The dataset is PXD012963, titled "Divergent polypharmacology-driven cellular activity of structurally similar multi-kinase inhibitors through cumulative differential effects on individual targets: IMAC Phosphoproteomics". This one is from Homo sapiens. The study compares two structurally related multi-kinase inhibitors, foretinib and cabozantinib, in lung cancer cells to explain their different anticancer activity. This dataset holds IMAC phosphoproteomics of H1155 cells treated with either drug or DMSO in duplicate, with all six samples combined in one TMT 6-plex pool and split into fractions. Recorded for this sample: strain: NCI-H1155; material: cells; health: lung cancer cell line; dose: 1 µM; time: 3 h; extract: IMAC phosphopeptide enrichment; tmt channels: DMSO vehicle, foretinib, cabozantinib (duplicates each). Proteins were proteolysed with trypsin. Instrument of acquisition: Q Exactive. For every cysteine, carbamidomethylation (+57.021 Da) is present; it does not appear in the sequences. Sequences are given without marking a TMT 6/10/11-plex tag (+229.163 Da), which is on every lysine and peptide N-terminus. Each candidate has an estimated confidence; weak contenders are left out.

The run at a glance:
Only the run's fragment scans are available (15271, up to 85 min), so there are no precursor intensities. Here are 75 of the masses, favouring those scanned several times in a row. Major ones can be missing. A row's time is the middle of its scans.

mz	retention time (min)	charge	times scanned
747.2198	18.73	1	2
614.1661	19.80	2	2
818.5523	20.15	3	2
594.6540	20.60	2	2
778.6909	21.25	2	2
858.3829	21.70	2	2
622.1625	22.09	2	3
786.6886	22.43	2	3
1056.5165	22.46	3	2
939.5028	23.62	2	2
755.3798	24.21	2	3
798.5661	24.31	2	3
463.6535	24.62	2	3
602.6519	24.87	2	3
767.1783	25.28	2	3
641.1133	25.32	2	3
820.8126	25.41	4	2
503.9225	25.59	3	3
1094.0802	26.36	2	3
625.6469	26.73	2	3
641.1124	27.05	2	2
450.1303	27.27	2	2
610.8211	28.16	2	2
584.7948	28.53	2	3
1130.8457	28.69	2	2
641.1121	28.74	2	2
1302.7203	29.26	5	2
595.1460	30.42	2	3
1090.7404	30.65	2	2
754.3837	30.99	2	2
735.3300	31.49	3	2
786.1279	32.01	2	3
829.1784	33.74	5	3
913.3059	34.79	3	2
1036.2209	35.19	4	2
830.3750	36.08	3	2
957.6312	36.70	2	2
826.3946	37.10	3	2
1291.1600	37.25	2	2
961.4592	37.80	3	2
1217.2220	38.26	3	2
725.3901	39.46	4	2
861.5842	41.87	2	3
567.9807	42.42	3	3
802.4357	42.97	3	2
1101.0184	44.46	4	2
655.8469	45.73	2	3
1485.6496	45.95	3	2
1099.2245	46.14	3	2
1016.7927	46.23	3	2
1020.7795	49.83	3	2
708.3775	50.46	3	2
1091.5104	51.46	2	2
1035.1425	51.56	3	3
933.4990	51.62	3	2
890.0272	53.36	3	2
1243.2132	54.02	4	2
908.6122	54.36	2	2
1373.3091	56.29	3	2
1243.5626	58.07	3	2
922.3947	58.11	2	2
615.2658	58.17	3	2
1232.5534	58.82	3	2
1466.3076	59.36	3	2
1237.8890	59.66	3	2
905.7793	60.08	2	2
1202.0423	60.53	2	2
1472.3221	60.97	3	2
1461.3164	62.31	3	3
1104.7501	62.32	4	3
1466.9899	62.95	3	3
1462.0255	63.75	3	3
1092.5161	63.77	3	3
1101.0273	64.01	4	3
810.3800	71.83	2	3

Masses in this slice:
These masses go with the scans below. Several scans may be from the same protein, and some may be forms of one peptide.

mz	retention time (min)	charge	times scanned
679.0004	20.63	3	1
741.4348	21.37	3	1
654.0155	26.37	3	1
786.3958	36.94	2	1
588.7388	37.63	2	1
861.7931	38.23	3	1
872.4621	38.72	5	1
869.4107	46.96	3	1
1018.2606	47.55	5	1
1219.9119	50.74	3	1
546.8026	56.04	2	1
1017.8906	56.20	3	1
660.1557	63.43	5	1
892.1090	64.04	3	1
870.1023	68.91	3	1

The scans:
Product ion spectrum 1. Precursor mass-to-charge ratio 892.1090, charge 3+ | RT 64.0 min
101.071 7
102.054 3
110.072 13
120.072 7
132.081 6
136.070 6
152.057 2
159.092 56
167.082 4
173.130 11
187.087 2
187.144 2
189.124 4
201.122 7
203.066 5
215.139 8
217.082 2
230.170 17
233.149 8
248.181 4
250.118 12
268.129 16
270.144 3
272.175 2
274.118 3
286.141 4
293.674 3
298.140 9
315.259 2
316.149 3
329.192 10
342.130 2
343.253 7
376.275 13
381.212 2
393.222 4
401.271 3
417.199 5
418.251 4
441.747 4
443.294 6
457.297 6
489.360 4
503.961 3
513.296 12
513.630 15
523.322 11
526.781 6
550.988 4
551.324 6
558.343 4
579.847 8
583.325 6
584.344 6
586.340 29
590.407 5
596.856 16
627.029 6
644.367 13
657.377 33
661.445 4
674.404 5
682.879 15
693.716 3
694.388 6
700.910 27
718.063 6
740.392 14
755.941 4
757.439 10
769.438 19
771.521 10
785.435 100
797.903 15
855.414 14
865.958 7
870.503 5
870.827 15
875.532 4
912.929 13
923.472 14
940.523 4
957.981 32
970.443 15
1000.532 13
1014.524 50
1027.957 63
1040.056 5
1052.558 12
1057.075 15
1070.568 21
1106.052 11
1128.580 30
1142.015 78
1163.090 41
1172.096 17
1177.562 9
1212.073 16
Peak annotations: 233.149 [y2 +LT], 343.253 [b1 +L], 457.297 [b2 +N], 586.340 [b3 +E], 657.377 [b4 +A], 785.435 [b5 +Q], 102.054 [y1-18], 215.139 [y2-18], 417.199 [y4-18], 1052.558 [b8-98], 1070.568 [b18-98^2], 1212.073 [b20-17^2], 315.259 [a1], 558.343 [a3], 757.439 [a5], 298.140 [internal-DSL-18], 316.149 [internal-DSL], 101.071 [imm. Q], 230.170 [whole tag]
Top hit: LNEAQPS[+79.9663]TIATSMRDSLIDSLT isolated at M+2
Confidence in the match: tentative
Next best: LNEAQPST[+79.9663]IATSMRDSLIDSLT isolated at M+2 - doubtful; LNEAQPSTIATSMRDS[+79.9663]LIDSLT isolated at M+2 - doubtful
The site of the modification is ambiguous.

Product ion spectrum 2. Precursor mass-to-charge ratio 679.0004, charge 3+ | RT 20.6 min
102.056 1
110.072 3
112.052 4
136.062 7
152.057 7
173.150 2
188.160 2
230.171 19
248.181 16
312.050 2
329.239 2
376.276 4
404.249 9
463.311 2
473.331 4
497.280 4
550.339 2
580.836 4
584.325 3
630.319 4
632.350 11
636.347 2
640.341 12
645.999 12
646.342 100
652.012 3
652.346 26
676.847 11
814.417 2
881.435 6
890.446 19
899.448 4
Peak annotations: 376.276 [y1 +K], 463.311 [y2 +S], 550.339 [y3 +S], 404.249 [y5^2 +RT], 497.280 [y7^2 +AD], 676.847 [y10^2 +TEE], 329.239 [b1 +V], 584.325 [b4-98], 814.417 [b6-98], 102.056 [imm. E], 230.171 [whole tag]
Top hit: VAS[+79.9663]DTEEADRTSSK isolated at M+1
Confidence in the match: fairly confident

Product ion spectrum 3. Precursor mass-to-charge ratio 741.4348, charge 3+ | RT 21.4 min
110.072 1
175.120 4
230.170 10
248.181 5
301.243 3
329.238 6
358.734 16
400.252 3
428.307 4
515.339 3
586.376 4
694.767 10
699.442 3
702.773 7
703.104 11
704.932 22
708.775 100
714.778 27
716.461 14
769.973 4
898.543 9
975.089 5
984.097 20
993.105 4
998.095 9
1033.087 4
Peak annotations: 175.120 [y1 +R], 716.461 [y4 +PSK], 358.734 [y4^2], 329.238 [b1 +V], 428.307 [b2 +V], 515.339 [b3 +S], 586.376 [b4 +A], 699.442 [y4-17], 400.252 [y5-98^2], 769.973 [y10-98^2], 898.543 [y13-98^2], 704.932 [b10-98^2], 301.243 [a1], 708.775 [p-98^3], 230.170 [whole tag]
Top hit: VVSAPVGKET[+79.9663]PSKR
Confidence in the match: confident

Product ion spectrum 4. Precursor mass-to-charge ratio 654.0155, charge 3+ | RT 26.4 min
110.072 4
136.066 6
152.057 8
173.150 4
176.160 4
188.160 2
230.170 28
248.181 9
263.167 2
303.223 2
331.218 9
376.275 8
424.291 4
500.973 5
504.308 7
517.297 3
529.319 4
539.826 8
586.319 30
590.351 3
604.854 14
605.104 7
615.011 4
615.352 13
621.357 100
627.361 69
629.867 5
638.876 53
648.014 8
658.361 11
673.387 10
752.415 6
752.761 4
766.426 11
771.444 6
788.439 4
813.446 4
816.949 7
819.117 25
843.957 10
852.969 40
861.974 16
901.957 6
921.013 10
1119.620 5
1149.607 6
Peak annotations: 376.275 [y1 +K], 424.291 [y4^2 +GGK], 504.308 [y5^2 +C], 539.826 [y6^2 +A], 590.351 [y7^2 +T], 638.876 [y8^2 +P], 331.218 [b1 +T], 517.297 [b2 +W], 629.867 [y8-18^2], 673.387 [y9-98^2], 766.426 [y10-98^2], 586.319 [b3-98], 303.223 [a1], 621.357 [p-98^3], 648.014 [p-18^3], 230.170 [whole tag]
Top hit: TWS[+79.9663]PTACGGKK
Confidence in the match: confident

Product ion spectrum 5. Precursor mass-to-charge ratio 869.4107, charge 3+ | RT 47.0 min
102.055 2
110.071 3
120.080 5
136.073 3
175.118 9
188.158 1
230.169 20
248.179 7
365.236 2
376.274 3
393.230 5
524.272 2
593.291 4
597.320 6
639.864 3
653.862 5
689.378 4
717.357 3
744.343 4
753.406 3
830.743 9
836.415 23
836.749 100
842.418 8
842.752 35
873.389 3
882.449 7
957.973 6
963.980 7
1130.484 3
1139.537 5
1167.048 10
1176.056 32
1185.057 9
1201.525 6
Peak annotations: 175.118 [y1 +R], 744.343 [y5], 873.389 [y6 +E], 1130.484 [y8 +QE], 1201.525 [y9 +A], 957.973 [y13^2], 393.230 [b1 +Y], 524.272 [b2 +M], 593.291 [b3-98], 597.320 [b6-98^2], 653.862 [b7-98^2], 689.378 [b8-98^2], 753.406 [b9-98^2], 882.449 [b11-98^2], 963.980 [b12-98^2], 1167.048 [b15-98^2], 365.236 [a1], 836.415 [p-98^3], 102.055 [imm. E], 120.080 [imm. F], 136.073 [imm. Y], 230.169 [whole tag], 836.749 [p-98^3 13C]
Top hit: YMS[+79.9663]NEKIAQEEYMFQR isolated at M+1
Confidence in the match: confident

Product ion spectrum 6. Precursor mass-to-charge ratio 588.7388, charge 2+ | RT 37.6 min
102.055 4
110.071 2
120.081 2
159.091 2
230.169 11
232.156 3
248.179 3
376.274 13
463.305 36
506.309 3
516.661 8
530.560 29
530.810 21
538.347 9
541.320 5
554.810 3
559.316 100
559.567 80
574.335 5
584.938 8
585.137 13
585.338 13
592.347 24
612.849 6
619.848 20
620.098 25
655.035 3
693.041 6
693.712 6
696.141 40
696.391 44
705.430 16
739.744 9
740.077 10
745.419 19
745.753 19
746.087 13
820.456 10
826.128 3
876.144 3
Peak annotations: no assignments
Top hit: unknown

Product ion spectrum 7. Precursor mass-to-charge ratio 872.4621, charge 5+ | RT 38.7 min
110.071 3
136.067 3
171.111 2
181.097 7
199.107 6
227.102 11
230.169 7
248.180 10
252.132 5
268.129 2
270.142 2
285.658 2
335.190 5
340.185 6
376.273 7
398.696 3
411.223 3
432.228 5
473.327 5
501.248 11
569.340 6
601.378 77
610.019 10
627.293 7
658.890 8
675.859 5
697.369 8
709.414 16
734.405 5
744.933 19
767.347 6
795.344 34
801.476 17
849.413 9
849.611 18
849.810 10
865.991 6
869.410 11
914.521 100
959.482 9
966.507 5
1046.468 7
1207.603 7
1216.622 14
Peak annotations: 376.273 [y1 +K], 601.378 [y6^2], 658.890 [y7^2 +D], 709.414 [y8^2 +T], 744.933 [y9^2 +A], 801.476 [y10^2 +L], 865.991 [y11^2 +E], 914.521 [y12^2 +P], 610.019 [y12^3], 432.228 [b2 +SD], 795.344 [b5 +S[+79.9663]PV], 959.482 [b15^2], 501.248 [b3-98], 697.369 [b5-98], 966.507 [b8-98], 1046.468 [b8-18], 1207.603 [b21-18^2], 767.347 [a5], 171.111 [internal-AV], 181.097 [internal-PT-18], 199.107 [internal-PT], 227.102 [internal-PE], 252.132 [internal-PTA-18], 270.142 [internal-PTA], 340.185 [internal-PEL], 411.223 [internal-PELA], 627.293 [internal-PELATD], 230.169 [whole tag]
Top hit: SDS[+79.9663]PVPTAPTSGGPKPSTASAVPELATDPELEKK
Confidence in the match: fairly confident

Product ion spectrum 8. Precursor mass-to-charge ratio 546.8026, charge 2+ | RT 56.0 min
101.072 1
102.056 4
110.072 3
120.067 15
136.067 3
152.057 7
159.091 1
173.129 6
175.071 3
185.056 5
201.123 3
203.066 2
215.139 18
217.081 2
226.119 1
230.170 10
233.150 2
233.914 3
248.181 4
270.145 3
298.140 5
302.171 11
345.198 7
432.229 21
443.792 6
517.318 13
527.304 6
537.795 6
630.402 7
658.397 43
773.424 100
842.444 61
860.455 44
Peak annotations: 120.067 [y1 +T], 233.150 [y2 +L], 345.198 [b1 +D], 432.229 [b2 +S], 658.397 [b4 +LI], 773.424 [b5 +D], 860.455 [b6 +S], 102.056 [y1-18], 215.139 [y2-18], 302.171 [y3-18], 527.304 [b3-18], 842.444 [b6-18], 517.318 [a3], 630.402 [a4], 537.795 [p-18^2], 173.129 [internal-SL-28], 175.071 [internal-DS-28], 185.056 [internal-DS-18], 201.123 [internal-SL], 203.066 [internal-DS], 230.170 [whole tag]
Top hit: DSLIDSLT
Confidence in the match: confident

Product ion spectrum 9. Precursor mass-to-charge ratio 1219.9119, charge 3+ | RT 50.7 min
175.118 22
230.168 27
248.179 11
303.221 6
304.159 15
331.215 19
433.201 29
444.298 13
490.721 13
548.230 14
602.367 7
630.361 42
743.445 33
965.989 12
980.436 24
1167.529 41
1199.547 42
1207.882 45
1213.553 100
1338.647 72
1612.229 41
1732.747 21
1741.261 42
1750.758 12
Peak annotations: 175.118 [y1 +R], 304.159 [y2 +E], 433.201 [y3 +E], 548.230 [y4 +D], 980.436 [y7 +FER], 490.721 [y7^2], 331.215 [b1 +T], 444.298 [b2 +L], 630.361 [b4 +GE], 743.445 [b5 +I], 1338.647 [b22^2], 303.221 [a1], 602.367 [a4], 230.168 [whole tag]
Top hit: TLGEIPTYGLAGNREEQEELMDFERDEER isolated at M+2
Confidence in the match: leaning

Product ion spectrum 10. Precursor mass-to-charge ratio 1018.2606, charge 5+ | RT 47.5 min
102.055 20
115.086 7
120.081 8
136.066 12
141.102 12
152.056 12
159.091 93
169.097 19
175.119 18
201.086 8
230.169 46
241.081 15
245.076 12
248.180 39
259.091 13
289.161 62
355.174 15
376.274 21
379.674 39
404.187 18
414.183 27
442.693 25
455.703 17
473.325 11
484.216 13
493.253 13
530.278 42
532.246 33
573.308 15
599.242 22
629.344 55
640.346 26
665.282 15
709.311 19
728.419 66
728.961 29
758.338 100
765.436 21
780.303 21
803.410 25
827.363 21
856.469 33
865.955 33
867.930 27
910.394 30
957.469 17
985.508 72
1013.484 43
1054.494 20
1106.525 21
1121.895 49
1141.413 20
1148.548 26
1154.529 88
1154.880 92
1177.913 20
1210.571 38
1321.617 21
Peak annotations: 175.119 [y1 +R], 289.161 [y2 +N], 404.187 [y3 +D], 532.246 [y4 +Q], 758.338 [y6 +PE], 379.674 [y6^2], 1141.413 [y9 +DTS[+79.9663]], 530.278 [b3 +GQD], 629.344 [b4 +V], 728.419 [b5 +V], 856.469 [b6 +Q], 985.508 [b7 +E], 1210.571 [b28^3], 827.363 [y7-98], 414.183 [y7-98^2], 141.102 [internal-PA-28], 169.097 [internal-PA], 241.081 [internal-EE-18], 245.076 [internal-ED], 259.091 [internal-EE], 355.174 [internal-PAW], 484.216 [internal-PAWE], 599.242 [internal-PAWED], 102.055 [imm. E], 159.091 [imm. W], 230.169 [whole tag]
Top hit: GQDVVQEWQETS[+79.9663]PTREEPAGEQKELAPAWEDTS[+79.9663]PEQDNR isolated at M+2
Confidence in the match: leaning
Next best: GQDVVQEWQET[+79.9663]SPTREEPAGEQKELAPAWEDTS[+79.9663]PEQDNR isolated at M+2 - doubtful; GQDVVQEWQETSPT[+79.9663]REEPAGEQKELAPAWEDTS[+79.9663]PEQDNR isolated at M+2 - doubtful
The site of the modification is ambiguous.

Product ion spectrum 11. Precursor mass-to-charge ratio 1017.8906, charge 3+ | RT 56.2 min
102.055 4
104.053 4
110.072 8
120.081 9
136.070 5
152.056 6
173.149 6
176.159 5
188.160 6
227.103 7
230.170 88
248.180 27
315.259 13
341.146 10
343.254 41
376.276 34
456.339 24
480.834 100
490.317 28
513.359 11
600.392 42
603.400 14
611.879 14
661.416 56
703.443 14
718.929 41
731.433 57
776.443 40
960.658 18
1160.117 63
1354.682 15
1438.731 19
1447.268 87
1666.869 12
Peak annotations: 376.276 [y1 +K], 490.317 [y2 +N], 603.400 [y3 +I], 960.658 [y4 +K], 480.834 [y4^2], 611.879 [y6^2 +FD], 661.416 [y7^2 +V], 718.929 [y8^2 +D], 776.443 [y9^2 +D], 1160.117 [y16^2], 343.254 [b1 +L], 456.339 [b2 +L], 513.359 [b3 +G], 600.392 [b4 +S], 731.433 [b5 +M], 315.259 [a1], 703.443 [a5], 227.103 [internal-PE], 341.146 [internal-PEN], 102.055 [imm. E], 104.053 [imm. M], 120.081 [imm. F], 230.170 [whole tag]
Top hit: LLGSMPENAQIDDDVFDKINK isolated at M+2
Confidence in the match: confident

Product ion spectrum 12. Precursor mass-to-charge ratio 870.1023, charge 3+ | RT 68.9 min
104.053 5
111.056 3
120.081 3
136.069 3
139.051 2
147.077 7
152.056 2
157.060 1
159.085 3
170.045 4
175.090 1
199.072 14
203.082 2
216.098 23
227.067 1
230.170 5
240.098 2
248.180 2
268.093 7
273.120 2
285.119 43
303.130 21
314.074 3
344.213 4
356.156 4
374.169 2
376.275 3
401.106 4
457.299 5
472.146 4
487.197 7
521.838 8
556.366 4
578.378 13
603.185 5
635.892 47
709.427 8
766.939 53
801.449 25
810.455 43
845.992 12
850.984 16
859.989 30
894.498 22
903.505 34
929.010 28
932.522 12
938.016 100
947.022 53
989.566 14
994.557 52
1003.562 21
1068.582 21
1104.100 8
Peak annotations: 147.077 [y1 +Q], 314.074 [y2 +S[+79.9663]], 401.106 [y3 +S], 472.146 [y4 +A], 603.185 [y5 +M], 344.213 [b1 +N], 457.299 [b2 +I], 556.366 [b3 +V], 521.838 [b5^2 +EK], 578.378 [b6^2 +I], 635.892 [b7^2 +D], 709.427 [b8^2 +F], 766.939 [b9^2 +D], 810.455 [b10^2 +S], 859.989 [b11^2 +V], 903.505 [b12^2 +S], 947.022 [b13^2 +S], 1003.562 [b14^2 +I], 216.098 [y2-98], 303.130 [y3-98], 374.169 [y4-98], 801.449 [b10-18^2], 850.984 [b11-18^2], 894.498 [b12-18^2], 938.016 [b13-18^2], 994.557 [b14-18^2], 104.053 [imm. M], 120.081 [imm. F], 230.170 [whole tag]
Top hit: NIVEKIDFDSVSSIMASS[+79.9663]Q
Confidence in the match: fairly confident

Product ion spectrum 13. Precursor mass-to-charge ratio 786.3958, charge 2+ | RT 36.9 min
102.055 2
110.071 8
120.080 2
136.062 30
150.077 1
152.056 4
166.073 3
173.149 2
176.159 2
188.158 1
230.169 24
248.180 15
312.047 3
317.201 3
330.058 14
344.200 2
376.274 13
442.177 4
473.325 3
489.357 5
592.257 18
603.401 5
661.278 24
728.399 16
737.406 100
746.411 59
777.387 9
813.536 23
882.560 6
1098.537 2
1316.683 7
Peak annotations: 376.274 [y1 +K], 489.357 [y2 +L], 603.401 [y3 +N], 813.536 [y5 +PL], 317.201 [b1 +S], 592.257 [b3 +CD], 882.560 [y6-98], 661.278 [b4-98], 1098.537 [b8-98], 737.406 [p-98^2], 777.387 [p-18^2], 230.169 [whole tag]
Top hit: SCDS[+79.9663]PLNLK
Confidence in the match: confident

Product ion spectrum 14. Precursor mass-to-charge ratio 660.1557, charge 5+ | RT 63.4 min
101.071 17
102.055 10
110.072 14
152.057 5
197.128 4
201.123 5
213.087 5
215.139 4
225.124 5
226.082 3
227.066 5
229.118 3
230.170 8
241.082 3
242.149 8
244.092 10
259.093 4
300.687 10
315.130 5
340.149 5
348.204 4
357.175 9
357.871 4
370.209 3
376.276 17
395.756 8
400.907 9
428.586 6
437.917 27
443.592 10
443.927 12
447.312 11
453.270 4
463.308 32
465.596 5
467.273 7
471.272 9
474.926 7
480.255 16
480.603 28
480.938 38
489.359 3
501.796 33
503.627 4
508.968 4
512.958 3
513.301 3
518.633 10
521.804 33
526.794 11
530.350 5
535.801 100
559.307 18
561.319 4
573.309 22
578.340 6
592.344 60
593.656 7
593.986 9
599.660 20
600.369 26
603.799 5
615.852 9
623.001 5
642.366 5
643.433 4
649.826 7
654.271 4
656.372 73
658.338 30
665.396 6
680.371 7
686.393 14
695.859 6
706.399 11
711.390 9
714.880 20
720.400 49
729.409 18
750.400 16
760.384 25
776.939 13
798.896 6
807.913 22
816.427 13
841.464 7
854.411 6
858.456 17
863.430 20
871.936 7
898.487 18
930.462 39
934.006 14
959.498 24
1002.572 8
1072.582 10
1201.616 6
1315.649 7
Peak annotations: 376.276 [y1 +K], 463.308 [y2 +S], 600.369 [y3 +H], 300.687 [y3^2], 729.409 [y4 +E], 858.456 [y5 +E], 959.498 [y6 +T], 480.255 [y6^2], 1072.582 [y7 +L], 1201.616 [y8 +E], 658.338 [y9^2 +N], 714.880 [y10^2 +L], 750.400 [y11^2 +A], 807.913 [y12^2 +D], 871.936 [y13^2 +Q], 467.273 [b6^2], 535.801 [b7^2 +H], 592.344 [b8^2 +L], 656.372 [b9^2 +Q], 437.917 [b9^3], 720.400 [b10^2 +Q], 480.603 [b10^3], 776.939 [b11^2 +L], 898.487 [b13^2 +QD], 934.006 [b14^2 +A], 623.001 [b14^3], 649.826 [y9-17^2], 863.430 [y13-17^2], 526.794 [b7-18^2], 197.128 [internal-LT-18], 215.139 [internal-LT], 241.082 [internal-EE-18], 242.149 [internal-LQ], 244.092 [internal-QD], 259.093 [internal-EE], 315.130 [internal-QDA], 357.175 [internal-LQD], 370.209 [internal-LQQ], 101.071 [imm. Q], 102.055 [imm. E], 110.072 [imm. H], 230.170 [whole tag], 480.938 [b10^3 13C]
Top hit: LREFASHLQQLQDALNELTEEHSK isolated at M+2
Confidence in the match: confident

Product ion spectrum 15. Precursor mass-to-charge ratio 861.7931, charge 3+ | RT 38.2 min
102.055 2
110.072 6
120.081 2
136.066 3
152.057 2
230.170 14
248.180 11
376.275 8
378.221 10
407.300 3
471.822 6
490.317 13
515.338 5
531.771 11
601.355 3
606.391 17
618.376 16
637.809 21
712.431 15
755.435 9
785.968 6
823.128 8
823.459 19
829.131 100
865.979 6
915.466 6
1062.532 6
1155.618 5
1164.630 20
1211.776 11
Peak annotations: 376.275 [y1 +K], 490.317 [y2 +N], 618.376 [y3 +Q], 755.435 [y4 +H], 378.221 [y4^2], 915.466 [y5 +C], 1062.532 [y6 +F], 531.771 [y6^2], 637.809 [y8^2 +PD], 407.300 [b3^2 +KLI], 471.822 [b4^2 +E], 515.338 [b5^2 +S], 601.355 [y3-17], 1211.776 [b7-98], 606.391 [b7-98^2], 712.431 [b9-98^2], 785.968 [b10-98^2], 865.979 [b11-98^2], 829.131 [p-98^3], 102.055 [imm. E], 110.072 [imm. H], 120.081 [imm. F], 230.170 [whole tag]
Top hit: KLIESLS[+79.9663]PDFCHQNK
Confidence in the match: confident

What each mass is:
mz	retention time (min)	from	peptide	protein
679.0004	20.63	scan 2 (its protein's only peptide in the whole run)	VAS[+79.9663]DTEEADRTSSK isolated at M+1	RERE (rests on one peptide)
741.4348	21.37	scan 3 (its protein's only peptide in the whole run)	VVSAPVGKET[+79.9663]PSKR	ORC2 (rests on one peptide)
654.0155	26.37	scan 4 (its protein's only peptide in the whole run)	TWS[+79.9663]PTACGGKK	SHB (rests on one peptide)
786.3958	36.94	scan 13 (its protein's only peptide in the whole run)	SCDS[+79.9663]PLNLK	ZNF687 (rests on one peptide)
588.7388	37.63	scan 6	not assigned	-
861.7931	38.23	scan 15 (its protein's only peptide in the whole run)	KLIESLS[+79.9663]PDFCHQNK	WDCP (rests on one peptide)
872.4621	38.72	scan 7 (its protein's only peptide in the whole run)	SDS[+79.9663]PVPTAPTSGGPKPSTASAVPELATDPELEKK	METTL3 (rests on one peptide)
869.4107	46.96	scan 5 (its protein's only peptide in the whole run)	YMS[+79.9663]NEKIAQEEYMFQR isolated at M+1	CNKSR2 (rests on one peptide)
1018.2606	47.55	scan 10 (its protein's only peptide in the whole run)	GQDVVQEWQETS[+79.9663]PTREEPAGEQKELAPAWEDTS[+79.9663]PEQDNR isolated at M+2 (site uncertain)	MAP1A (rests on one peptide)
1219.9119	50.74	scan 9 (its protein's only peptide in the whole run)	TLGEIPTYGLAGNREEQEELMDFERDEER isolated at M+2 (uncertain)	SART1, if the peptide is right (rests on one peptide)
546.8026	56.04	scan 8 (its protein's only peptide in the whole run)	DSLIDSLT	EIF6 (rests on one peptide)
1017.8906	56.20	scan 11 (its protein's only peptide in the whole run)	LLGSMPENAQIDDDVFDKINK isolated at M+2	NCAPG (rests on one peptide)
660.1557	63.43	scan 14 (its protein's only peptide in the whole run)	LREFASHLQQLQDALNELTEEHSK isolated at M+2	NUMA1 (rests on one peptide)
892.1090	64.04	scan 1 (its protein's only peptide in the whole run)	LNEAQPS[+79.9663]TIATSMRDSLIDSLT isolated at M+2 (uncertain)	EIF6, if the peptide is right (rests on one peptide)
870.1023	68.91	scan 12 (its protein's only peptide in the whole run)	NIVEKIDFDSVSSIMASS[+79.9663]Q	EIF3K (rests on one peptide)